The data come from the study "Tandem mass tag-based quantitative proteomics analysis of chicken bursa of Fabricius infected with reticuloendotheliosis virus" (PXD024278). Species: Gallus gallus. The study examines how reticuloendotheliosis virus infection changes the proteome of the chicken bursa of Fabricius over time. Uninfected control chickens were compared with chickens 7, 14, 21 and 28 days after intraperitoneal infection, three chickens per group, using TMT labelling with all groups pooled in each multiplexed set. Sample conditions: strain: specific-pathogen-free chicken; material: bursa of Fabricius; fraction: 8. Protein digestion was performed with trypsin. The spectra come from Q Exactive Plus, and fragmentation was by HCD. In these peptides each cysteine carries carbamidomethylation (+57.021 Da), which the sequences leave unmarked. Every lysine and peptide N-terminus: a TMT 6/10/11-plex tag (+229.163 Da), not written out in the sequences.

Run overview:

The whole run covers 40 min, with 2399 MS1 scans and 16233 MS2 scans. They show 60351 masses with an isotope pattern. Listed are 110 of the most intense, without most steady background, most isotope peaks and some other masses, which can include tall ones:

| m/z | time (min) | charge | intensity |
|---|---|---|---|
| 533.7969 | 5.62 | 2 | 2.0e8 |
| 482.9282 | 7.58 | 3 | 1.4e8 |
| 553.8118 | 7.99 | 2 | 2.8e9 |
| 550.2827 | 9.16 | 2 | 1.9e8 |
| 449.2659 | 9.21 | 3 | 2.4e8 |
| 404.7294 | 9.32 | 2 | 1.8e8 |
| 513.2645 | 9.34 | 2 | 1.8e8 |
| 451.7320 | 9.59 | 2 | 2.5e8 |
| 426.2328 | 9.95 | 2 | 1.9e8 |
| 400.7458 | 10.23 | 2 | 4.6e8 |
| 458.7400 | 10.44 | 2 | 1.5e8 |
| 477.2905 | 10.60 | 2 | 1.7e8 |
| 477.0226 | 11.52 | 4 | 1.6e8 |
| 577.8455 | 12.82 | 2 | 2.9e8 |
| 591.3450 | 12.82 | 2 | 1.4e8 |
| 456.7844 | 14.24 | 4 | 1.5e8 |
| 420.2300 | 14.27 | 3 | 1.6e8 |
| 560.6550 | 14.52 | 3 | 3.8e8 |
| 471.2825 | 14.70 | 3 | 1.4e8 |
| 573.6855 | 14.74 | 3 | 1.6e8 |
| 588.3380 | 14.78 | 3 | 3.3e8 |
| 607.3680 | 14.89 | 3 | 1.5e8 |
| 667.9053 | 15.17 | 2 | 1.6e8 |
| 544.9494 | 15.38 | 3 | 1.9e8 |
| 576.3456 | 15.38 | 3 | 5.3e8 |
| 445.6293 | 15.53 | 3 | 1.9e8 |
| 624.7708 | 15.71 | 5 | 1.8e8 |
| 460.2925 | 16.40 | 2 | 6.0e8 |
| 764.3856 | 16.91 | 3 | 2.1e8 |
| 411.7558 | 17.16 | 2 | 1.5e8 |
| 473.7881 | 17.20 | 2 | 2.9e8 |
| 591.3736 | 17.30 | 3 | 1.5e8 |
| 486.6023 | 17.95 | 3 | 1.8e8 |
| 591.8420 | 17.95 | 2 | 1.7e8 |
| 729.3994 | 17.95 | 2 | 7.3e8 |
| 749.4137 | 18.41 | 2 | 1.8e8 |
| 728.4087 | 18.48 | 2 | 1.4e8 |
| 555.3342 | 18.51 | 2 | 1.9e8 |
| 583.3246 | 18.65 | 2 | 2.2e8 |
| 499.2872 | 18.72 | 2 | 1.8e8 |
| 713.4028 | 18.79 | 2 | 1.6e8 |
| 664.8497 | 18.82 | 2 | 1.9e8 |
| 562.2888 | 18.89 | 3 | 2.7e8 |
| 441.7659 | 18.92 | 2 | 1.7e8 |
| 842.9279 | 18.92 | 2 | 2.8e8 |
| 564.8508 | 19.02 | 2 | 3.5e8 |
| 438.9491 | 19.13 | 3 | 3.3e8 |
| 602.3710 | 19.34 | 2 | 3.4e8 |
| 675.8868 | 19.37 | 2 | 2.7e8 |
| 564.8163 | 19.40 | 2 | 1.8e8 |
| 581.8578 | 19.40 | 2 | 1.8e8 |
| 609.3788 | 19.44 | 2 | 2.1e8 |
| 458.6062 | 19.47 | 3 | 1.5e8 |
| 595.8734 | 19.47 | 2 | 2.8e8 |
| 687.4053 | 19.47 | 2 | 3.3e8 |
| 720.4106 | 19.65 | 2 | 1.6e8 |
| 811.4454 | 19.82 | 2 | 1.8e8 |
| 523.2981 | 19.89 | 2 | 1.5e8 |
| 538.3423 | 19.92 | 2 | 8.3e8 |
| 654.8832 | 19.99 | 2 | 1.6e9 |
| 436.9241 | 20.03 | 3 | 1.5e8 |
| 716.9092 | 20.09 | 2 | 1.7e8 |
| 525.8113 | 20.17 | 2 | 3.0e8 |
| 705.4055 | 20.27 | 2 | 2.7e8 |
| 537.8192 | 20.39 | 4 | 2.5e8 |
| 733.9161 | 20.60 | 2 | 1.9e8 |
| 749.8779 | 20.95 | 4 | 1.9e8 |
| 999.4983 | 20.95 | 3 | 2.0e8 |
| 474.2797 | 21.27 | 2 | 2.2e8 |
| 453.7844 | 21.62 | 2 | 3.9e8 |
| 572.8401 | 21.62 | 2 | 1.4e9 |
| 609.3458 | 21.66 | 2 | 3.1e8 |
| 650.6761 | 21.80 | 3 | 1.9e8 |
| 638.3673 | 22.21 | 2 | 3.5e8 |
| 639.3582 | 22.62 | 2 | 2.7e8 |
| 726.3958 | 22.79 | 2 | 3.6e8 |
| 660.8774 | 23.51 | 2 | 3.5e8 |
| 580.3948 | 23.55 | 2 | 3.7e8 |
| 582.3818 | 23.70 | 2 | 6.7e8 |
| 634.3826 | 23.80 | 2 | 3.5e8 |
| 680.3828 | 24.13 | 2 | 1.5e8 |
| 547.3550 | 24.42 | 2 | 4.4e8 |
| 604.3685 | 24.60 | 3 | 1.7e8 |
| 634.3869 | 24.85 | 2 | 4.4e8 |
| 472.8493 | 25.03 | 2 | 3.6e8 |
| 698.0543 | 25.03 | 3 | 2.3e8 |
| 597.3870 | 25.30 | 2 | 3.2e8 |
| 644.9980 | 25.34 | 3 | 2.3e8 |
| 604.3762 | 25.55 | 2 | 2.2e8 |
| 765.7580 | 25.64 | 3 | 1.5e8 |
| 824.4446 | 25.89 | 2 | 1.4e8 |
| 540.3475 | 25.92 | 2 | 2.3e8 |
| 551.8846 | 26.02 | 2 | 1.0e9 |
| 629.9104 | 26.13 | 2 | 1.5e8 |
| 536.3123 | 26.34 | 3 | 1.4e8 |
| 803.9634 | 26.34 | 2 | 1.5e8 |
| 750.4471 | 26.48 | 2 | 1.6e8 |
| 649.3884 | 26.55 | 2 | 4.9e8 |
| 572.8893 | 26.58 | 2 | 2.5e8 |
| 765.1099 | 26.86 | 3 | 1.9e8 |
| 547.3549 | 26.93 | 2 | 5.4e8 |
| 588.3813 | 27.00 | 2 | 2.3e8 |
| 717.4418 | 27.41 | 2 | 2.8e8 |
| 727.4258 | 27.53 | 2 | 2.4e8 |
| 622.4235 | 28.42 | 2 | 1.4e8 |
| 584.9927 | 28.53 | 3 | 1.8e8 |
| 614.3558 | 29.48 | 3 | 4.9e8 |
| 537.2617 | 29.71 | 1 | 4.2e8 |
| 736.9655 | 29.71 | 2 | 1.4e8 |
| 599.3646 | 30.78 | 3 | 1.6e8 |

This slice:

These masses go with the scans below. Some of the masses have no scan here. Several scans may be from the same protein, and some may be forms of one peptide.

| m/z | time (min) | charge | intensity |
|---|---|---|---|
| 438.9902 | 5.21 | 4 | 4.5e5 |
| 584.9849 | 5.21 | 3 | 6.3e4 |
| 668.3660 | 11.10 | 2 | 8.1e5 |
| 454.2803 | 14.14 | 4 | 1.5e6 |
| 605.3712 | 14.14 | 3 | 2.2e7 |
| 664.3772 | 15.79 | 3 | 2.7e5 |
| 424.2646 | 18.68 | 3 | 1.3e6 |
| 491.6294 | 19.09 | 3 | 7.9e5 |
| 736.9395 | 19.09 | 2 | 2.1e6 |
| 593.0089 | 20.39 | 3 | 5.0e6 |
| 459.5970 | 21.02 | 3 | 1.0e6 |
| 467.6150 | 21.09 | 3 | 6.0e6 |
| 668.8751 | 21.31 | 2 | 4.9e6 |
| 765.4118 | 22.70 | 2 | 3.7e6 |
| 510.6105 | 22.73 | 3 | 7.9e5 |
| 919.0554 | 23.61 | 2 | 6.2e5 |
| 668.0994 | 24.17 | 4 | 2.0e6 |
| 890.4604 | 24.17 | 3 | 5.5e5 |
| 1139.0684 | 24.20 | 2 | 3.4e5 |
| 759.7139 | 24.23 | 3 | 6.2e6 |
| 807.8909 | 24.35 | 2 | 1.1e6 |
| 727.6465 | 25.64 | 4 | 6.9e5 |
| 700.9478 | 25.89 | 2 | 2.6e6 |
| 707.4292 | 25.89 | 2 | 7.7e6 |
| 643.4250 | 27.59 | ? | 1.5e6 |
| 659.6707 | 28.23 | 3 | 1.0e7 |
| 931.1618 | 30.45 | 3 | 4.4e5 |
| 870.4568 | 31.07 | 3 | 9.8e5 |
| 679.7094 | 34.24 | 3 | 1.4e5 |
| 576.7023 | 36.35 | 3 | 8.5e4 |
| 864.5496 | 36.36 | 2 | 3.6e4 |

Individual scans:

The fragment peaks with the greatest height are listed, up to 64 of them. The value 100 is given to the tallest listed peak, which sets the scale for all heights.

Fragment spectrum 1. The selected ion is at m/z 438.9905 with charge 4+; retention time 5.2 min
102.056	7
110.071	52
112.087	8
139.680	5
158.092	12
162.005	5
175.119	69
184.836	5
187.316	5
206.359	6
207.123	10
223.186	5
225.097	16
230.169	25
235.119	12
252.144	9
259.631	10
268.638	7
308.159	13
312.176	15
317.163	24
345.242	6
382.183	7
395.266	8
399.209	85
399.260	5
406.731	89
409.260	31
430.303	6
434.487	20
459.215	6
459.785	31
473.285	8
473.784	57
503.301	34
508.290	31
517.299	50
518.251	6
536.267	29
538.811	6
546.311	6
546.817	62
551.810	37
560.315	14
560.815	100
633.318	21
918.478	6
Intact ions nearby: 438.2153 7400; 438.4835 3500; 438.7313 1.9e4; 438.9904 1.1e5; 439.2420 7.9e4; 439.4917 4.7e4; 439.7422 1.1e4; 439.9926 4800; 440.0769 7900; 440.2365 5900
Assignments: b_6++ (560.815) | y_3 (399.209) | y_1 (175.119) | b_4++ (473.784) | imm. H (110.071) | b_5++ (517.299) | b_6-H2O++ (551.810) | b_5-H2O++ (508.290) | b_3++ (409.260) | y_4 (536.267) | whole tag (230.169) | y_5++ (317.163) | y_5 (633.318) | p-H2O++++ (434.487) | int. HS (225.097) | y_2 (312.176) | y_5-H2O++ (308.159) | y_1-NH3 (158.092) | int. PH (235.119) | y_4-H2O++ (259.631) | int. PH-CO (207.123) | imm. R-NH3 (112.087) | imm. E (102.056) | y_4++ (268.638) | y_3-NH3 (382.183) | y_4-H2O (518.251)
Peptide candidates:
- KTEESSPHSHR, 0.99
Source protein: dipeptidyl-peptidase IV (DPP9, A0A3Q2U8J3)

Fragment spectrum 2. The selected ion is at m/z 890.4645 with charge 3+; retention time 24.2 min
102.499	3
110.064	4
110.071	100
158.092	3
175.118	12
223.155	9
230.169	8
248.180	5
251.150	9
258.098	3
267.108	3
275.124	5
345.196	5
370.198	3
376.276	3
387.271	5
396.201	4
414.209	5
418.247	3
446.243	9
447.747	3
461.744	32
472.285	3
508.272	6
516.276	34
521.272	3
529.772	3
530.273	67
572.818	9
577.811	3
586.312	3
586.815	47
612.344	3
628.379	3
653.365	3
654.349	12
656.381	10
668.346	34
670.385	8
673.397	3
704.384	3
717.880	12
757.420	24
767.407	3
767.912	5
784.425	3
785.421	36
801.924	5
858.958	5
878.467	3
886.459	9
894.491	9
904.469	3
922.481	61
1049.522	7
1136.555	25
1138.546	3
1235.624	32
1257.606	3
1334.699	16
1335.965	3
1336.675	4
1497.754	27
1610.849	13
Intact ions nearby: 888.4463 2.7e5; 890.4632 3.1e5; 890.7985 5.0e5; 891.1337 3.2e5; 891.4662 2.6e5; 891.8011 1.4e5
Assignments: imm. H (110.071) | b_7++ (530.273) | b_6 (922.481) | b_8++ (586.815) | b_5 (785.421) | b_9++ (668.346) | b_6++ (461.744) | y_11 (1235.624) | y_13 (1497.754) | y_10 (1136.555) | y_7 (757.420) | y_12 (1334.699) | y_14 (1610.849) | y_1 (175.118) | b_10++ (717.880) | b_4 (656.381) | a_6 (894.491) | b_2 (446.243) | int. HL (251.150) | y_8 (886.459) | int. HL-CO (223.155) | whole tag (230.169) | y_6 (670.385) | y_9 (1049.522) | b_1 (345.196) | y_3 (387.271) | int. HH (275.124) | b_12-H2O++ (801.924) | y_6-NH3 (653.365) | b_8-H2O++ (577.811) | b_7-H2O++ (521.272) | b_6-H2O (904.469) | a_2 (418.247) | int. EH (267.108) | y_1-NH3 (158.092)
Peptide candidates:
- DTPLEHHLYVVSYESPGEIVR, 0.99
Source protein: dipeptidyl-peptidase IV (DPP9, A0A3Q2U8J3)

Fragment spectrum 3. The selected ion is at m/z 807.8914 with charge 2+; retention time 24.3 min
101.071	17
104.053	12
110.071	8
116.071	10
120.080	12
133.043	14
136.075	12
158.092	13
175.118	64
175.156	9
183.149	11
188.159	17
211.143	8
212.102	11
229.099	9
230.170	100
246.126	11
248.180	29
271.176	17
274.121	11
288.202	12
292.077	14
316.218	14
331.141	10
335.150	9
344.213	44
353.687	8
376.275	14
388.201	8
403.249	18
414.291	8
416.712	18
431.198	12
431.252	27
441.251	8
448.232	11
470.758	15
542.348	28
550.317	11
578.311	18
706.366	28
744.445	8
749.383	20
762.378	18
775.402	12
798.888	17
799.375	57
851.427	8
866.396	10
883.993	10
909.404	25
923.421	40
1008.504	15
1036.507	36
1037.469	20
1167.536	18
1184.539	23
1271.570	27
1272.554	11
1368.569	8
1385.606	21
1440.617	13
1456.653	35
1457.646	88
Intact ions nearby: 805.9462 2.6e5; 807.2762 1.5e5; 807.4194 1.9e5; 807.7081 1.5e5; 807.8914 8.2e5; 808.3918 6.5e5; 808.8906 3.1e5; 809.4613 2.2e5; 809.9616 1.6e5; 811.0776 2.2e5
Assignments: whole tag (230.170) | y_1 (175.118) | p-NH3++ (799.375) | b_1 (344.213) | b_6 (923.421) | b_7 (1036.507) | b_4 (706.366) | y_10 (1271.570) | b_2 (431.252) | y_7 (909.404) | y_9 (1184.539) | y_8 (1037.469) | y_6 (749.383) | b_3 (578.311) | b_8 (1167.536) | a_2 (403.249) | p-H2O++ (798.888) | imm. Q (101.071) | y_2-NH3 (271.176) | a_7 (1008.504) | imm. C(cam) (133.043) | a_1 (316.218) | int. MC (292.077) | y_1-NH3 (158.092) | y_2 (288.202) | imm. F (120.080) | imm. M (104.053) | a_3 (550.317) | y_3 (448.232) | int. CL-CO (246.126) | int. CL (274.121) | b_5 (866.396) | int. CGI (331.141)
Peptide candidates:
- NSFQCGIMCLR, 0.99
Source protein: PTPRF interacting protein alpha 1 (PPFIA1, A0A8V1A772)

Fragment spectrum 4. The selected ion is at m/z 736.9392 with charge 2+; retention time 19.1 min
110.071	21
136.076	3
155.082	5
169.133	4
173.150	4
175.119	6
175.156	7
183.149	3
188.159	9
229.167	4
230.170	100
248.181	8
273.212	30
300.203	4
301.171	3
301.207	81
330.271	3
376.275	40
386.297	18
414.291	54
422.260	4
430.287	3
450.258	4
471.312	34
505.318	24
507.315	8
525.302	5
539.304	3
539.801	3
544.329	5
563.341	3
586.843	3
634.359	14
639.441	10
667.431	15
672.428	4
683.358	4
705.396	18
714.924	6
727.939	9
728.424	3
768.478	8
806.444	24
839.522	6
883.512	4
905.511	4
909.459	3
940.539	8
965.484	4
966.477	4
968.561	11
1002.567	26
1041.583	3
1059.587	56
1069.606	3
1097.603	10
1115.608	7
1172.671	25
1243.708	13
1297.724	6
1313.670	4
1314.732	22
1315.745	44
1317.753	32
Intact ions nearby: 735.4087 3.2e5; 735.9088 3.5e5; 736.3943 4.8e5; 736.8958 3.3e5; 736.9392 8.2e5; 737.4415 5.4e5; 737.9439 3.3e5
Assignments: whole tag (230.170) | b_1 (301.207) | y_8 (1059.587) | b_2 (414.291) | y_1 (376.275) | b_3 (471.312) | a_1 (273.212) | y_7 (1002.567) | y_9 (1172.671) | y_5 (806.444) | y_2 (505.318) | y_4 (705.396) | a_2 (386.297) | b_5 (667.431) | y_3 (634.359) | b_8 (968.561) | b_9 (1097.603) | a_5 (639.441) | p-H2O++ (727.939) | b_6 (768.478) | b_7 (839.522) | int. GP (155.082) | y_6 (905.511) | y_8-H2O (1041.583) | p-NH3++ (728.424) | a_9 (1069.606) | y_9++ (586.843)
Peptide candidates:
- AIGPVTAEEK, 0.99
Source protein: Pleckstrin homology domain containing A5 (PLEKHA5, A0A8V0YTH6)

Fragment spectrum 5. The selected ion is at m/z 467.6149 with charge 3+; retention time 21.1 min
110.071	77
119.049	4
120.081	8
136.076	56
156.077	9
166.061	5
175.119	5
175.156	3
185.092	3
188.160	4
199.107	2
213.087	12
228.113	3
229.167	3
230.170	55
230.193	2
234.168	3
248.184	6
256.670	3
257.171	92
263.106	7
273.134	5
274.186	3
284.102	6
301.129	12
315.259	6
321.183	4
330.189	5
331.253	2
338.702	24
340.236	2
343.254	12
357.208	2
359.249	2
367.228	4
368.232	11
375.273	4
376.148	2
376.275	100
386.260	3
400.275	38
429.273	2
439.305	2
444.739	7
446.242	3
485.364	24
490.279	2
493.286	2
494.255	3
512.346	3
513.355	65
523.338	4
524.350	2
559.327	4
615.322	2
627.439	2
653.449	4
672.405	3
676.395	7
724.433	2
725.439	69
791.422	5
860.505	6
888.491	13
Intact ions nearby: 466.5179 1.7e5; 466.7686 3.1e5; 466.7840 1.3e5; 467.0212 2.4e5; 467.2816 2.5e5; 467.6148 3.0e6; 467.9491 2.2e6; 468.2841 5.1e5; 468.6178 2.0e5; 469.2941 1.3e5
Assignments: y_1 (376.275) | y_2++ (257.171) | imm. H (110.071) | b_5 (725.439) | b_3 (513.355) | imm. Y (136.076) | whole tag (230.170) | b_2 (400.275) | a_3 (485.364) | y_3++ (338.702) | b_1 (343.254) | int. PD (213.087) | int. YH (301.129) | y_3 (676.395) | y_5++ (444.739) | a_1 (315.259) | int. YH-CO (273.134) | y_4 (791.422) | y_3-NH3++ (330.189) | int. PD-CO (185.092) | int. PDY (376.148) | y_1-NH3 (359.249)
Peptide candidates:
- LGLPDYHK, 0.99
Source protein: Bromodomain-containing protein 2 (BRD2, A0A8V0XJ66)

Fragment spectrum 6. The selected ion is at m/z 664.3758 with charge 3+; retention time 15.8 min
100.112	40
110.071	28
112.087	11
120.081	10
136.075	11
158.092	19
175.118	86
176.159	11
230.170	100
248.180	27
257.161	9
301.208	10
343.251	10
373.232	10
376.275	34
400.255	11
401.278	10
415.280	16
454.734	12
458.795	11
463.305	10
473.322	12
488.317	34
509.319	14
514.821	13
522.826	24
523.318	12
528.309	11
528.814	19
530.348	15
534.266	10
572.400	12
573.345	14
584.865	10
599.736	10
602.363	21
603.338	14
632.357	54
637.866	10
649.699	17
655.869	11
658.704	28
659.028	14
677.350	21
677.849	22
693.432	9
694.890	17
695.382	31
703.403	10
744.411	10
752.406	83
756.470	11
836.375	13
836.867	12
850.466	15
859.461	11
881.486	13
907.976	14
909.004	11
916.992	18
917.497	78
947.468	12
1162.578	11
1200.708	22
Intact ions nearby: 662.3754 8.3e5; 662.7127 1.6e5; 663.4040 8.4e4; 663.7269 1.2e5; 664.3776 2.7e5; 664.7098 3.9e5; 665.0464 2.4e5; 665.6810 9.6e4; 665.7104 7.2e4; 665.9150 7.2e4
Assignments: whole tag (230.170) | y_1 (175.118) | b_9++ (752.406) | y_4 (488.317) | p-NH3+++ (658.704) | b_5++ (522.826) | y_1-NH3 (158.092) | b_8++ (694.890) | b_3++ (415.280) | b_11-H2O++ (850.466) | y_5 (603.338) | b_6++ (573.345) | y_8 (947.468) | y_10 (1162.578) | b_11++ (859.461) | b_4++ (458.795) | b_12++ (909.004) | imm. R-NH3 (112.087) | b_1 (343.251) | y_2-NH3 (257.161)
Peptide candidates:
- LKESQTQDN(deam)ITVR, 0.85
- LKESQTQ(deam)DNITVR, 0.15
Source protein: ATP-dependent helicase RENT1 (UPF1, A0A8V1AHU8)

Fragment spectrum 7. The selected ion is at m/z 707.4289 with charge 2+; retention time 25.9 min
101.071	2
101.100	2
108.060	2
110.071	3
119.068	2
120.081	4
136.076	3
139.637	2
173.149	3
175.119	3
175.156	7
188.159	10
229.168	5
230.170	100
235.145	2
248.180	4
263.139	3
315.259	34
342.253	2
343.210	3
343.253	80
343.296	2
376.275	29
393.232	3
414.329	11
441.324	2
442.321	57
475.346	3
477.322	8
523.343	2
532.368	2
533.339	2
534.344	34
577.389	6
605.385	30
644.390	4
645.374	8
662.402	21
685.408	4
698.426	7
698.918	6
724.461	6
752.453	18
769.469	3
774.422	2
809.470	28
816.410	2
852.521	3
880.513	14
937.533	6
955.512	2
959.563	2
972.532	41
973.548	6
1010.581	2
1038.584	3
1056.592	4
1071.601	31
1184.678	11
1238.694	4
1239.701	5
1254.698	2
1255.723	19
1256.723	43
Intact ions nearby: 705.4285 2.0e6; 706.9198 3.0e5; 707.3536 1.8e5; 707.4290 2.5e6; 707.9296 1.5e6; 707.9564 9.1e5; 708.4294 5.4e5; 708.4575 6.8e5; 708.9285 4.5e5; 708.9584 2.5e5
Assignments: whole tag (230.170) | b_1 (343.253) | b_2 (442.321) | y_6 (972.532) | y_3 (534.344) | a_1 (315.259) | y_7 (1071.601) | b_3 (605.385) | y_1 (376.275) | y_5 (809.470) | y_4 (662.402) | b_4 (752.453) | b_5 (880.513) | a_2 (414.329) | y_4-NH3 (645.374) | y_2 (477.322) | p-H2O++ (698.426) | a_3 (577.389) | a_4 (724.461) | b_6 (937.533) | p-NH3++ (698.918) | imm. F (120.081) | y_4-H2O (644.390) | a_5 (852.521) | b_7 (1038.584) | int. VY (263.139) | imm. Y (136.076) | imm. Q (101.071) | a_7 (1010.581) | int. VY-CO (235.145) | y_6-NH3 (955.512)
Peptide candidates:
- LVYFQGTK, 0.99
Source protein: dipeptidyl-peptidase IV (DPP9, A0A3Q2U8J3)

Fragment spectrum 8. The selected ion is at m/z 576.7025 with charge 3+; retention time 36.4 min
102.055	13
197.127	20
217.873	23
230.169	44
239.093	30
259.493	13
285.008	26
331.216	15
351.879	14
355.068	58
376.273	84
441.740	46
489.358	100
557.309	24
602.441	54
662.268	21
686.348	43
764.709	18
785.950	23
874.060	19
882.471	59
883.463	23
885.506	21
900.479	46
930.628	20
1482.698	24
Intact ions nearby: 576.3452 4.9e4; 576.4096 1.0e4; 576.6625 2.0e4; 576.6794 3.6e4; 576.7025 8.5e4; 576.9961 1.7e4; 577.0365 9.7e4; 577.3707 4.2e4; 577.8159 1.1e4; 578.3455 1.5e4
Assignments: y_2 (489.358) | y_1 (376.273) | b_6-H2O (882.471) | y_3 (602.441) | b_6 (900.479) | whole tag (230.169) | b_4 (686.348) | b_3 (557.309) | b_1 (331.216) | imm. E (102.055)
Peptide candidates:
- TPEELTLLLIK, 0.98
Source protein: Pleckstrin homology domain containing A5 (PLEKHA5, A0A8V0YTH6)

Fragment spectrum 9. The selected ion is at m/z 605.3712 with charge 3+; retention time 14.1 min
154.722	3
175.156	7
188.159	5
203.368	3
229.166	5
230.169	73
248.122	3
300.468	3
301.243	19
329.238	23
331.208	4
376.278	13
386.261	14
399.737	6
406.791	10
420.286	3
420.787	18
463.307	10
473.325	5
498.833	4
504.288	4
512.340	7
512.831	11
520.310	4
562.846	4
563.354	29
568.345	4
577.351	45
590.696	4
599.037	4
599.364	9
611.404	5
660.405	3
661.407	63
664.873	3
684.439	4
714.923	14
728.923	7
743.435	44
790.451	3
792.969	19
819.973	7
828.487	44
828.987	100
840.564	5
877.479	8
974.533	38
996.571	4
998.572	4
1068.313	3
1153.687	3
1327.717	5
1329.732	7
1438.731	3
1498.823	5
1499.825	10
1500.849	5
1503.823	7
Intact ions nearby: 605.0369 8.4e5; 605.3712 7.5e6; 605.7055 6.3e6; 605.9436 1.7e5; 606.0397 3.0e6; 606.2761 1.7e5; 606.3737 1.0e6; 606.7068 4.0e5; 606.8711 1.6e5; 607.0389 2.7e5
Assignments: whole tag (230.169) | y_4 (661.407) | b_7++ (577.351) | y_10++ (743.435) | y_7 (974.533) | b_1 (329.238) | a_1 (301.243) | b_4++ (420.787) | y_9++ (714.923) | b_2 (386.261) | y_1 (376.278) | b_6++ (512.831) | y_2 (463.307) | p-H2O+++ (599.364) | y_6 (877.479) | int. GPK (512.340) | b_4 (840.564) | y_4++ (331.208) | b_7-H2O++ (568.345) | y_5 (790.451) | b_7 (1153.687)
Peptide candidates:
- VGPKPSEPTSK, 0.99
Source protein: SUMO-activating enzyme subunit 2 (UBA2, A0A8V0Y6B5)

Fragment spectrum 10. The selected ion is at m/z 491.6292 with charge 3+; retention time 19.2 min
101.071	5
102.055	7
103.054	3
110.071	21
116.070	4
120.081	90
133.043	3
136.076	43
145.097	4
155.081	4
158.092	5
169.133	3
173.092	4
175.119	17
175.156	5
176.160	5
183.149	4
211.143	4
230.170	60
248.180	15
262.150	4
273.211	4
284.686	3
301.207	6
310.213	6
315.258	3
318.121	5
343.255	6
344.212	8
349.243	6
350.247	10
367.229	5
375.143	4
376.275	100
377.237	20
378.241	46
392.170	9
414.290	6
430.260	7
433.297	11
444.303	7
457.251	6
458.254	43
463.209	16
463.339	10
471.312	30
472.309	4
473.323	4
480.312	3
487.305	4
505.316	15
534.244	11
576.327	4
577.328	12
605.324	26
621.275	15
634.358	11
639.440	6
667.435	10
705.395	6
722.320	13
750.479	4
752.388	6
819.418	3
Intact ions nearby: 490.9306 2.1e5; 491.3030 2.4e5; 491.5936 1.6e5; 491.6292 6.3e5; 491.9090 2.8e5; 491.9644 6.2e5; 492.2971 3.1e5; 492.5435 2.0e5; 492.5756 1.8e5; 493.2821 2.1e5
Same neutral mass as scan 4, at another charge and at about the same time. The peaks in common include scan 4's b_1, b_2, b_3, b_5, y_1, y_2, y_3 and y_4.
Assignments: y_1 (376.275) | whole tag (230.170) | b_3 (471.312) | y_2 (505.316) | y_3 (634.358) | b_5 (667.435) | imm. E (102.055) | a_5 (639.440) | y_4 (705.395) | b_1 (301.207) | b_2 (414.290) | a_1 (273.211) | y_2-H2O (487.305)
Peptide candidates:
- AIGPVTAEEK, 0.99
Source protein: Pleckstrin homology domain containing A5 (PLEKHA5, A0A8V0YTH6)
Likely also present: NNFFTSAAGCR, 3+, precursor 491.91. Ions: y_1 (175.119) | y_3 (392.170) | b_2 (458.254) | y_4 (463.209) | y_5 (534.244) | b_3 (605.324) | y_6 (621.275) | y_7 (722.320) | b_4 (752.388)

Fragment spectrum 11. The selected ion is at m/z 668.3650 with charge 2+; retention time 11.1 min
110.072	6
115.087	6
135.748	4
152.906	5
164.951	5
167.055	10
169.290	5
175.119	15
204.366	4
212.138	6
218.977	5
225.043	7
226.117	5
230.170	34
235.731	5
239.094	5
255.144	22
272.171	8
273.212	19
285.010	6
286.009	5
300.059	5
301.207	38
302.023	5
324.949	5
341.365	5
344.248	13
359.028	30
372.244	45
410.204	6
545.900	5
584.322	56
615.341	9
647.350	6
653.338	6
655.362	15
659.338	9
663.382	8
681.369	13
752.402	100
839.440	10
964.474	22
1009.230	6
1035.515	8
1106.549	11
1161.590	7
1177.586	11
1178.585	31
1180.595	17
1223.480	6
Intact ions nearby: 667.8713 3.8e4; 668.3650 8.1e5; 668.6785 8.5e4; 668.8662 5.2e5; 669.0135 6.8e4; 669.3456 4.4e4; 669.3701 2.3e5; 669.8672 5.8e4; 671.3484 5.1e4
Assignments: b_6 (752.402) | b_4 (584.322) | b_2 (372.244) | b_1 (301.207) | whole tag (230.170) | y_2-NH3 (255.144) | y_9 (964.474) | a_1 (273.212) | b_5 (655.362) | y_1 (175.119) | a_2 (344.248) | y_6 (681.369) | b_7 (839.440) | y_10 (1035.515) | y_2 (272.171) | b_10 (1161.590) | int. PSPQ (410.204) | int. PQ (226.117)
Peptide candidates:
- AAPDAPSPQPR, 0.99
Source protein: Pleckstrin homology-like domain family B member 1 (PHLDB1, A0A8V1A0Q2)

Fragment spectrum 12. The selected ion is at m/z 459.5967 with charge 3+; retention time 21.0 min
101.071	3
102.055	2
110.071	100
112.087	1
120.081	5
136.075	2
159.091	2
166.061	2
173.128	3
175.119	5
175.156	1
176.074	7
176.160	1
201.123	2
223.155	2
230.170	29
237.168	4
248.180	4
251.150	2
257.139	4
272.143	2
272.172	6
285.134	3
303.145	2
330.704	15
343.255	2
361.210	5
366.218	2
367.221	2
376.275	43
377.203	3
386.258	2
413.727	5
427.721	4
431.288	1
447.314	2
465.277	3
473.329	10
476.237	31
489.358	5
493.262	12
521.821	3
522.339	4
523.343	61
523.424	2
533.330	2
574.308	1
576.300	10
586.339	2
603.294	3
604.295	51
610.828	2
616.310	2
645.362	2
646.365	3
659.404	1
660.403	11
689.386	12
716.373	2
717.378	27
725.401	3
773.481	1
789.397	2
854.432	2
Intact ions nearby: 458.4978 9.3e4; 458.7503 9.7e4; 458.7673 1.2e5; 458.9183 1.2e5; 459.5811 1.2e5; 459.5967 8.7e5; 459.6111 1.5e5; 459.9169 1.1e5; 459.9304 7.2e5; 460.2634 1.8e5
Assignments: imm. H (110.071) | y_2 (523.343) | b_3 (604.295) | y_1 (376.275) | b_2 (476.237) | whole tag (230.170) | b_4 (717.378) | y_3++ (330.704) | a_4 (689.386) | y_3 (660.403) | a_3 (576.300) | b_1 (361.210) | imm. F (120.081) | int. HF-CO (257.139) | b_5++ (427.721) | int. HF (285.134) | imm. Q (101.071) | int. LH (251.150) | int. LH-CO (223.155) | b_5 (854.432) | y_4 (773.481)
Peptide candidates:
- MDQLHFK, 0.99
Source protein: Transmembrane protein 231 (TMEM231, F1NNL1)

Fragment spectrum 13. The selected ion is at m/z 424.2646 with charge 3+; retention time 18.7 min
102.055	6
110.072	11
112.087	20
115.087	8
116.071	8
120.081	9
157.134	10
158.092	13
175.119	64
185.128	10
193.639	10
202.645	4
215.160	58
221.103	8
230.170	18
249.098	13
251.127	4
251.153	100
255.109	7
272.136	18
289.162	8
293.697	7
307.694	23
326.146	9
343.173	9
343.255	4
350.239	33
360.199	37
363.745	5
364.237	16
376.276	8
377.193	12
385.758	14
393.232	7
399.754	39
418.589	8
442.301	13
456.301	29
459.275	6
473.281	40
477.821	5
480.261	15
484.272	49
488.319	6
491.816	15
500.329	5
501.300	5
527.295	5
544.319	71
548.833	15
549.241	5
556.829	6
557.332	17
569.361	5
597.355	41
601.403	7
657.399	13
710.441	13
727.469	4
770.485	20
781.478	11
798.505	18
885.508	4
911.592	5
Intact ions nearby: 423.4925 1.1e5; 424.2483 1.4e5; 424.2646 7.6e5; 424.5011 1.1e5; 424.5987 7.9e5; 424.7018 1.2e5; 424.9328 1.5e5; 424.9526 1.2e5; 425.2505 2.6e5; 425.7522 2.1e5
Assignments: b_2++ (251.153) | y_5 (544.319) | y_1 (175.119) | b_2-NH3 (484.272) | b_3-NH3 (597.355) | y_4 (473.281) | b_5++ (399.754) | y_3 (360.199) | b_6++ (456.301) | b_3++ (307.694) | imm. R-NH3 (112.087) | y_7 (770.485) | y_2-NH3 (272.136) | whole tag (230.170) | b_5 (798.505) | b_4++ (364.237) | b_7++ (491.816) | b_8++ (548.833) | y_1-NH3 (158.092) | b_4-NH3 (710.441) | y_6 (657.399) | b_5-NH3 (781.478) | int. IA-CO (157.134) | int. IA (185.128) | b_1++ (193.639) | y_3-NH3 (343.173) | p-NH3+++ (418.589) | y_2 (289.162) | b_2 (501.300) | y_5-NH3 (527.295) | b_6 (911.592) | b_4 (727.469) | y_8 (885.508)
Peptide candidates:
- RDLIALANR, 0.99
Source protein: Anaphase-promoting complex subunit 4 (ANAPC4, A0A8V0Y778)

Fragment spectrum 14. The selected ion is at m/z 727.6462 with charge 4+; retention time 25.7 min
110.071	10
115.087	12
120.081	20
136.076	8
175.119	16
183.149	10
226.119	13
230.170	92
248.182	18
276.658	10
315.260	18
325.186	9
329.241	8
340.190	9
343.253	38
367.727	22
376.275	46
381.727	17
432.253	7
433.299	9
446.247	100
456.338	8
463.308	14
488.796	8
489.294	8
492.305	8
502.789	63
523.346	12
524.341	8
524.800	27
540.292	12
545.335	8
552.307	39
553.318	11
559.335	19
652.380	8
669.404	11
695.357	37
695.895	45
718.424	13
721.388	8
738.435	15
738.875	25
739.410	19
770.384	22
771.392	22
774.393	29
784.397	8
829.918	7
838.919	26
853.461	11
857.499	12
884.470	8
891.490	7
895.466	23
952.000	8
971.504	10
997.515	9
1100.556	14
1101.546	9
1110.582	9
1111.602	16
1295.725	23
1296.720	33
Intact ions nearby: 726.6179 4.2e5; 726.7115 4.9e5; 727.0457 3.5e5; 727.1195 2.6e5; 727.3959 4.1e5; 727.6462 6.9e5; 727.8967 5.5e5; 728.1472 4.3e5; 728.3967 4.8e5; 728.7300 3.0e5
Assignments: b_6++ (446.247) | whole tag (230.170) | b_7++ (502.789) | b_3 (552.307) | y_10++ (695.357) | y_12++ (774.393) | y_7++ (524.800) | y_13++ (838.919) | y_11++ (738.875) | y_14++ (895.466) | b_8++ (559.335) | b_5++ (381.727) | y_1 (175.119) | b_3++ (276.658) | imm. H (110.071) | b_4++ (325.186) | y_15++ (952.000) | y_13-H2O++ (829.918) | b_6 (891.490)
Peptide candidates:
- QGHPLELLLEASPEDATSEQKR picked at isotope +1, 0.99
Source protein: WDFY family member 4 (WDFY4, A0A8V0Z5Y1)

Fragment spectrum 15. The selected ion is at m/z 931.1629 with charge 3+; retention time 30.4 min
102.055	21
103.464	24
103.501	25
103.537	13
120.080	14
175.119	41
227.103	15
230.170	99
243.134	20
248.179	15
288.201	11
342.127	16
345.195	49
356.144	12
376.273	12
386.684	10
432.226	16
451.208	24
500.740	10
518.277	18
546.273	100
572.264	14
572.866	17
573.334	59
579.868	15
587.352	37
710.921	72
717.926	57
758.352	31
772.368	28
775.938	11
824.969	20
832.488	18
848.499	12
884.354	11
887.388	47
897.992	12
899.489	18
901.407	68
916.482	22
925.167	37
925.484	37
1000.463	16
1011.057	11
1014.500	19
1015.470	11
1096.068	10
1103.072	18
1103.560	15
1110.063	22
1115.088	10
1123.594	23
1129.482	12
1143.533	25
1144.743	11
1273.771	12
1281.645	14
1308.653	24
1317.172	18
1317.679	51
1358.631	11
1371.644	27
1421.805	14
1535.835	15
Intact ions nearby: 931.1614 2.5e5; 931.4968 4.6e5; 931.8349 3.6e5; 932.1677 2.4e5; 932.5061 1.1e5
Assignments: b_3 (546.273) | whole tag (230.170) | y_10++ (710.921) | b_6 (901.407) | y_5 (573.334) | b_1 (345.195) | y_1 (175.119) | p-NH3+++ (925.484) | p-H2O+++ (925.167) | b_5 (772.368) | b_10 (1371.644) | b_8 (1143.533) | y_17++ (1123.594) | b_15++ (1110.063) | imm. E (102.055) | int. EI (243.134) | y_12++ (824.969) | b_7 (1014.500) | a_3 (518.277) | y_8++ (572.866) | b_2 (432.226) | int. PE (227.103) | y_11 (1535.835) | imm. F (120.080) | y_9 (1273.771) | int. PEE (356.144) | y_2 (288.201) | y_8 (1144.743) | y_17-NH3++ (1115.088)
Peptide candidates:
- DSNPEEIEIDFETLKPSTLR, 0.99
Source protein: Bromodomain-containing protein 2 (BRD2, A0A8V0XJ66)

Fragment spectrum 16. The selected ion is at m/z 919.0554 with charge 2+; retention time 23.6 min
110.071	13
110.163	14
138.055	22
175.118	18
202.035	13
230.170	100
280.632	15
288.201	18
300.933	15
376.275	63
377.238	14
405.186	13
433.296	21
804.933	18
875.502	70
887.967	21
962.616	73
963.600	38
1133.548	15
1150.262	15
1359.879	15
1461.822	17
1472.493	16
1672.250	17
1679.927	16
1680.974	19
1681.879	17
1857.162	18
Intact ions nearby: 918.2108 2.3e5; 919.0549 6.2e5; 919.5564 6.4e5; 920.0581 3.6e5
Assignments: -
Peptide candidates: no confident match

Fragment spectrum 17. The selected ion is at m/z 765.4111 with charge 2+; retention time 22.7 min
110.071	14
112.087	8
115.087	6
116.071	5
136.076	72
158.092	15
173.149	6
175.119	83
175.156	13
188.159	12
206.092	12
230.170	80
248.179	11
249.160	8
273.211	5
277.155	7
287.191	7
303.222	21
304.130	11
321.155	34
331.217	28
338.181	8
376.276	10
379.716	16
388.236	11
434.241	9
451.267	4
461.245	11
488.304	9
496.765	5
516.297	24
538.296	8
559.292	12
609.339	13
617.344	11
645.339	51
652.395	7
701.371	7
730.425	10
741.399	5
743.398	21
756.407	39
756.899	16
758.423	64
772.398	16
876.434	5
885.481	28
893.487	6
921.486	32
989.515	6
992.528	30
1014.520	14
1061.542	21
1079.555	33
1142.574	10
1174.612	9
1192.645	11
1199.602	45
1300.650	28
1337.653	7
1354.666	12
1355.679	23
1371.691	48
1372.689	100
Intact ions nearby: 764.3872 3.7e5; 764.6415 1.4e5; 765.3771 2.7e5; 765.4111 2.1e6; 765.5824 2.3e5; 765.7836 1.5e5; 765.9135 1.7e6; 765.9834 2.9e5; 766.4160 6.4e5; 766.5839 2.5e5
Assignments: y_1 (175.119) | whole tag (230.170) | imm. Y (136.076) | b_5 (758.423) | b_4 (645.339) | y_10 (1199.602) | p-H2O++ (756.407) | y_2-NH3 (321.155) | b_8 (1079.555) | b_6 (921.486) | b_7 (992.528) | b_1 (331.217) | y_7 (885.481) | b_3 (516.297) | b_8-H2O (1061.542) | a_1 (303.222) | p-NH3++ (756.899) | y_6 (772.398) | y_1-NH3 (158.092) | y_8 (1014.520) | y_5 (609.339) | b_9 (1192.645) | a_4 (617.344) | b_2 (388.236) | y_9 (1142.574) | a_5 (730.425) | a_3 (488.304) | y_3-NH3 (434.241) | y_4 (538.296) | imm. R-NH3 (112.087) | y_2 (338.181) | int. LY-CO (249.160) | int. LY (277.155) | a_6 (893.487) | b_5-NH3 (741.399) | y_3 (451.267)
Peptide candidates:
- TGQELYASLYR, 0.99
Source protein: WDFY family member 4 (WDFY4, A0A8V0Z5Y1)

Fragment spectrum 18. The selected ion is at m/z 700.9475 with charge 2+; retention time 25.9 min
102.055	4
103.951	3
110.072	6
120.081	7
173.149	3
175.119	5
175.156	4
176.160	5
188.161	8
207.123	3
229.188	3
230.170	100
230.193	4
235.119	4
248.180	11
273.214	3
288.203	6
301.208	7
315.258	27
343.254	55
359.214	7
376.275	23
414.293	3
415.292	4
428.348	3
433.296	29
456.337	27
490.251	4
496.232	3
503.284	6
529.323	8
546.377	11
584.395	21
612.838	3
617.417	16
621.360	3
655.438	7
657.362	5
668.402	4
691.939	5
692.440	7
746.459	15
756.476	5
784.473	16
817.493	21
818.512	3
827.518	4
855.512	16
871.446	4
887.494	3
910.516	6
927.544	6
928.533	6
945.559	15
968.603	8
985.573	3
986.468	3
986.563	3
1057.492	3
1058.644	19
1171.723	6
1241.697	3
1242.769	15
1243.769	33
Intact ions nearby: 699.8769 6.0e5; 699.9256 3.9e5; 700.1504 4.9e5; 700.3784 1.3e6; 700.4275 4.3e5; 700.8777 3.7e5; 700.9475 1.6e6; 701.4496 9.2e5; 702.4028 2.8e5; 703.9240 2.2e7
Assignments: whole tag (230.170) | b_1 (343.254) | y_2 (433.296) | a_1 (315.258) | b_2 (456.337) | y_1 (376.275) | b_3 (584.395) | y_6 (817.493) | y_8 (1058.644) | b_6 (855.512) | b_5 (784.473) | y_4 (617.417) | y_5 (746.459) | y_7 (945.559) | y_3 (546.377) | b_7 (968.603) | b_4 (655.438) | p-NH3++ (692.440) | y_7-H2O (927.544) | y_7-NH3 (928.533) | p-H2O++ (691.939) | a_5 (756.476) | a_6 (827.518) | imm. E (102.055) | a_2 (428.348)
Peptide candidates:
- LLQAEALGK, 0.99
Source protein: Tumor susceptibility 101 (UEVLD, A0A8V1A5C6)

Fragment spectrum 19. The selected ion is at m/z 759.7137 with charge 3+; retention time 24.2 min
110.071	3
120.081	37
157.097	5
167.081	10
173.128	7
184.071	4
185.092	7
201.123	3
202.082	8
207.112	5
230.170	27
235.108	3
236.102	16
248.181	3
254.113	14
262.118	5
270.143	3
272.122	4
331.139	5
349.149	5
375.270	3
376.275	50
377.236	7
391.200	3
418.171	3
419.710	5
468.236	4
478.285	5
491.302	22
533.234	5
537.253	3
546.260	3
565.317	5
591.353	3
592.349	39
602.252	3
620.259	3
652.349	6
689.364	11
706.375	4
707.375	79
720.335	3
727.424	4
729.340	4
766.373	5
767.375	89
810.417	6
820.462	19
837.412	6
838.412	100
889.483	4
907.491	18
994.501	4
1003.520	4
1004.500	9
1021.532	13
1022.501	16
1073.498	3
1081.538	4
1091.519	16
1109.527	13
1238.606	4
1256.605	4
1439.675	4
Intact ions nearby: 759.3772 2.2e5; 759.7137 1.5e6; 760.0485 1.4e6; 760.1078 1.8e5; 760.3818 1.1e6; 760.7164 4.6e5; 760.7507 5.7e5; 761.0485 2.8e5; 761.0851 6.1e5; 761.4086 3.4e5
Assignments: b_6 (838.412) | b_5 (767.375) | y_4 (707.375) | y_1 (376.275) | y_3 (592.349) | imm. F (120.081) | whole tag (230.170) | y_2 (491.302) | y_5 (820.462) | y_6 (907.491) | b_9-H2O (1091.519) | b_8 (1022.501) | int. PSS-H2O (254.113) | y_7 (1021.532) | b_9 (1109.527) | y_4-H2O (689.364) | int. PS-H2O (167.081) | int. NS (202.082) | b_1 (377.236) | int. PS (185.092) | int. SI-CO (173.128) | a_6 (810.417) | b_4 (652.349) | b_2 (478.285) | int. SF-CO (207.112) | int. SFN (349.149) | int. FN (262.118) | int. PSSFN (533.234) | int. PS-CO (157.097) | int. SFN-H2O (331.139) | b_3 (565.317) | b_10 (1256.605) | int. NS-H2O (184.071) | a_9 (1081.538) | y_7-H2O (1003.520) | int. PSS (272.122) | y_6-H2O (889.483) | a_8 (994.501) | int. SF (235.108) | int. SI (201.123)
Peptide candidates:
- FTSSDAPSSFNSIDTDK, 0.99
Source protein: Torsin-1A-interacting protein 1 (TOR1AIP1, A0A8V0YFE8)

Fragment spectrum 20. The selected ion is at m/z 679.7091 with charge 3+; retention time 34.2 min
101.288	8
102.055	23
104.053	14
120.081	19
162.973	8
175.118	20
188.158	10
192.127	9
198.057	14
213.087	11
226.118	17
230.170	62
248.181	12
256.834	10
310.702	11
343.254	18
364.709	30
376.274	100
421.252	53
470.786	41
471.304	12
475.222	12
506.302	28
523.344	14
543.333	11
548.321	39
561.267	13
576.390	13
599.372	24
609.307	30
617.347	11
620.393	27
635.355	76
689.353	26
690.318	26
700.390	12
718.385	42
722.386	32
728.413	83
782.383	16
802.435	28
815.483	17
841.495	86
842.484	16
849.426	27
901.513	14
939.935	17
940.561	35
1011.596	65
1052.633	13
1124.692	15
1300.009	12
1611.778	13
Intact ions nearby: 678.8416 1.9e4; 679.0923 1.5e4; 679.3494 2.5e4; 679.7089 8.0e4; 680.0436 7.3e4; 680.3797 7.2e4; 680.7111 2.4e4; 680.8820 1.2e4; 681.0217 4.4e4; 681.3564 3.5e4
Assignments: y_1 (376.274) | b_5 (841.495) | b_4 (728.413) | y_4 (635.355) | b_7 (1011.596) | whole tag (230.170) | y_3 (548.321) | b_6 (940.561) | y_6-CH4SO (849.426) | b_3 (599.372) | imm. E (102.055) | b_1 (343.254) | y_5 (782.383) | b_8 (1124.692) | imm. M (104.053) | b_2 (471.304) | y_4-H2O (617.347)
Peptide candidates:
- LQQELVALMM(ox)SGDK, 0.95
Source protein: Ubiquitin conjugating enzyme E2 U (UBE2U, A0A8V0Z0F1)

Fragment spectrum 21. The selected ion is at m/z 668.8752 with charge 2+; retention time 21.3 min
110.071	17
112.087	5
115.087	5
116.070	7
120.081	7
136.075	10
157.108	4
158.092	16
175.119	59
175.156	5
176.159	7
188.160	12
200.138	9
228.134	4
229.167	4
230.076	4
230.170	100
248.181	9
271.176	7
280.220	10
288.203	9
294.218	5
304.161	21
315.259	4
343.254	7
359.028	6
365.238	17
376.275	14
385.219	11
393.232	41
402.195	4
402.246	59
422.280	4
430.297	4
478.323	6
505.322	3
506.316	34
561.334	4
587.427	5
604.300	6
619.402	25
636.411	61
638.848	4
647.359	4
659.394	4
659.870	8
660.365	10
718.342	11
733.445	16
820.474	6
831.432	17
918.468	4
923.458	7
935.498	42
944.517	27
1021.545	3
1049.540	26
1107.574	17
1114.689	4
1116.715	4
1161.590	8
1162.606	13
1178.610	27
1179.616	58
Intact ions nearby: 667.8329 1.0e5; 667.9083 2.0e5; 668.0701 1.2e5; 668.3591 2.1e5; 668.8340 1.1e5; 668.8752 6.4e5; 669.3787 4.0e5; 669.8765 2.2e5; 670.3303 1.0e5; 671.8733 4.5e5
Assignments: whole tag (230.170) | y_3 (402.246) | y_1 (175.119) | b_6 (935.498) | b_1 (393.232) | b_2 (506.316) | y_8 (944.517) | b_7 (1049.540) | b_3 (619.402) | y_7 (831.432) | a_1 (365.238) | y_1-NH3 (158.092) | b_4 (733.445) | y_6 (718.342) | y_3-NH3 (385.219) | imm. Y (136.075) | p-NH3++ (660.365) | int. LN-CO (200.138) | y_2 (288.203) | p-H2O++ (659.870) | y_2-NH3 (271.176) | y_5 (604.300) | b_5 (820.474) | a_2 (478.323) | imm. R-NH3 (112.087) | y_1-H2O (157.108) | int. DN (230.076) | int. LN (228.134) | b_6-NH3 (918.468) | a_7 (1021.545)
Peptide candidates:
- YLLNSDNIR, 0.99
Source protein: Presequence protease, mitochondrial (PITRM1, A0A8V0XRX1)

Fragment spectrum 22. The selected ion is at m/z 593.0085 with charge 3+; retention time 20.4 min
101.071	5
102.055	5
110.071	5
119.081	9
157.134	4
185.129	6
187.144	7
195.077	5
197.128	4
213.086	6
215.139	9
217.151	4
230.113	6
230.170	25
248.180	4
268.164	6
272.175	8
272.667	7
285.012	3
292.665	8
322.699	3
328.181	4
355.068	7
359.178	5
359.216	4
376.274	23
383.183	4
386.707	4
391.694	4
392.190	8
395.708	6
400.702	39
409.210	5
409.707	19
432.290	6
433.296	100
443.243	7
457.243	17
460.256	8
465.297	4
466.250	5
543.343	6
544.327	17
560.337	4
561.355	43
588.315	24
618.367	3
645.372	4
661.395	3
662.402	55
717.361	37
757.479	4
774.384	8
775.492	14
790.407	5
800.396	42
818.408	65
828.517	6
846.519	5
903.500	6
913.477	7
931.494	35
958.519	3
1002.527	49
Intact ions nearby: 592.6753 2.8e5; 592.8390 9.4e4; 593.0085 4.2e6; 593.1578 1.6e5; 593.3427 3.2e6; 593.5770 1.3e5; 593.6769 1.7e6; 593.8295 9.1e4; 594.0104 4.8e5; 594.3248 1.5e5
Assignments: y_2 (433.296) | b_5 (818.408) | y_4 (662.402) | b_7 (1002.527) | y_3 (561.355) | b_5-H2O (800.396) | b_4 (717.361) | b_6 (931.494) | whole tag (230.170) | b_3 (588.315) | y_1 (376.274) | y_3-NH3 (544.327) | y_5 (775.492) | int. TL (215.139) | b_2 (460.256) | int. TL-CO (187.144) | b_6-H2O (913.477) | y_3-NH3++ (272.667) | a_6 (903.500) | int. LA (185.129) | y_3-H2O (543.343) | int. TQ (230.113) | y_6-H2O (828.517) | imm. E (102.055) | y_6 (846.519) | imm. Q (101.071) | a_5 (790.407) | y_2++ (217.151) | b_1 (359.216) | int. LA-CO (157.134) | y_5-H2O (757.479) | y_4-NH3 (645.372) | int. TL-H2O (197.128) | y_4-H2O++ (322.699)
Peptide candidates:
- ETQETLALTQGK, 0.99
Source protein: PTPRF interacting protein alpha 1 (PPFIA1, A0A8V1A772)

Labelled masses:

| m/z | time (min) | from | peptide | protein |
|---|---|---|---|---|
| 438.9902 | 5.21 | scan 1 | KTEESSPHSHR | DPP9 |
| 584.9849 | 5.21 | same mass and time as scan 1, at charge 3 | KTEESSPHSHR | DPP9 |
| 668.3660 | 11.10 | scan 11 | AAPDAPSPQPR | PHLDB1 |
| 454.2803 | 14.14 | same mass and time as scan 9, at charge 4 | VGPKPSEPTSK | UBA2 |
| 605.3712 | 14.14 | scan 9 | VGPKPSEPTSK | UBA2 |
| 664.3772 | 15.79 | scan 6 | LKESQTQDN(deam)ITVR (site uncertain) | UPF1 |
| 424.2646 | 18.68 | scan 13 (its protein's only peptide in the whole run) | RDLIALANR | ANAPC4 (rests on one peptide) |
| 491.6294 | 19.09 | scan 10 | AIGPVTAEEK | PLEKHA5 |
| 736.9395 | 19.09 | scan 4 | AIGPVTAEEK | PLEKHA5 |
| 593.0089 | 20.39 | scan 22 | ETQETLALTQGK | PPFIA1 |
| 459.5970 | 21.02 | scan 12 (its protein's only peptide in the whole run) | MDQLHFK | TMEM231 (rests on one peptide) |
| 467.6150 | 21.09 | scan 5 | LGLPDYHK | BRD2 |
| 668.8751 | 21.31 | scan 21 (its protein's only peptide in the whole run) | YLLNSDNIR | PITRM1 (rests on one peptide) |
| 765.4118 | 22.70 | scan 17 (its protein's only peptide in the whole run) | TGQELYASLYR | WDFY4 (rests on one peptide) |
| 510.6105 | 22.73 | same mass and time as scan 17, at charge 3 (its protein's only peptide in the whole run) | TGQELYASLYR | WDFY4 (rests on one peptide) |
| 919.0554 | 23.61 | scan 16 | unlabelled | - |
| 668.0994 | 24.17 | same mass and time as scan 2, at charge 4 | DTPLEHHLYVVSYESPGEIVR | DPP9 |
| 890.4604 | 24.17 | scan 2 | DTPLEHHLYVVSYESPGEIVR | DPP9 |
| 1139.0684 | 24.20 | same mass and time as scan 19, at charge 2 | FTSSDAPSSFNSIDTDK | TOR1AIP1 |
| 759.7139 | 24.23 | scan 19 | FTSSDAPSSFNSIDTDK | TOR1AIP1 |
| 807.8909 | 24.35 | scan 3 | NSFQCGIMCLR | PPFIA1 |
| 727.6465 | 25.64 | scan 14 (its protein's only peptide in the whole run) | QGHPLELLLEASPEDATSEQKR picked at isotope +1 | WDFY4 (rests on one peptide) |
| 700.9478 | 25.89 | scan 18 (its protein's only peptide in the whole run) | LLQAEALGK | UEVLD (rests on one peptide) |
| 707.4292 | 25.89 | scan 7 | LVYFQGTK | DPP9 |
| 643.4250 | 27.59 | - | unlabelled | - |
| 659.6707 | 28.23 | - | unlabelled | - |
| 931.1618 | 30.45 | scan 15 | DSNPEEIEIDFETLKPSTLR | BRD2 |
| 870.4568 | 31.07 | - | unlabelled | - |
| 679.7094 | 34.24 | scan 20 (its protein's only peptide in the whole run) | LQQELVALMM(ox)SGDK | UBE2U (rests on one peptide) |
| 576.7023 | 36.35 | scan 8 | TPEELTLLLIK | PLEKHA5 |
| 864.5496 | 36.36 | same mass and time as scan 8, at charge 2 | TPEELTLLLIK | PLEKHA5 |

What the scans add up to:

- Scans 1, 2 and 7: 3 peptides of dipeptidyl-peptidase IV (DPP9, A0A3Q2U8J3). These scans cover residues 88-98 and 580-608 of its 931 residues.
- Scans 3 and 22: 2 peptides of PTPRF interacting protein alpha 1 (PPFIA1, A0A8V1A772). These scans cover residues 56-67 and 1079-1089 of its 1266 residues.
- Scans 4, 8 and 10: 2 peptides of Pleckstrin homology domain containing A5 (PLEKHA5, A0A8V0YTH6). These scans cover residues 485-494 and 618-628 of its 1274 residues.
- Scans 5 and 15: 2 peptides of Bromodomain-containing protein 2 (BRD2, A0A8V0XJ66). These scans cover residues 107-114 and 643-662 of its 766 residues.
- Scans 14 and 17: 2 peptides of WDFY family member 4 (WDFY4, A0A8V0Z5Y1). These scans cover residues 1909-1930 and 2249-2259 of its 3191 residues.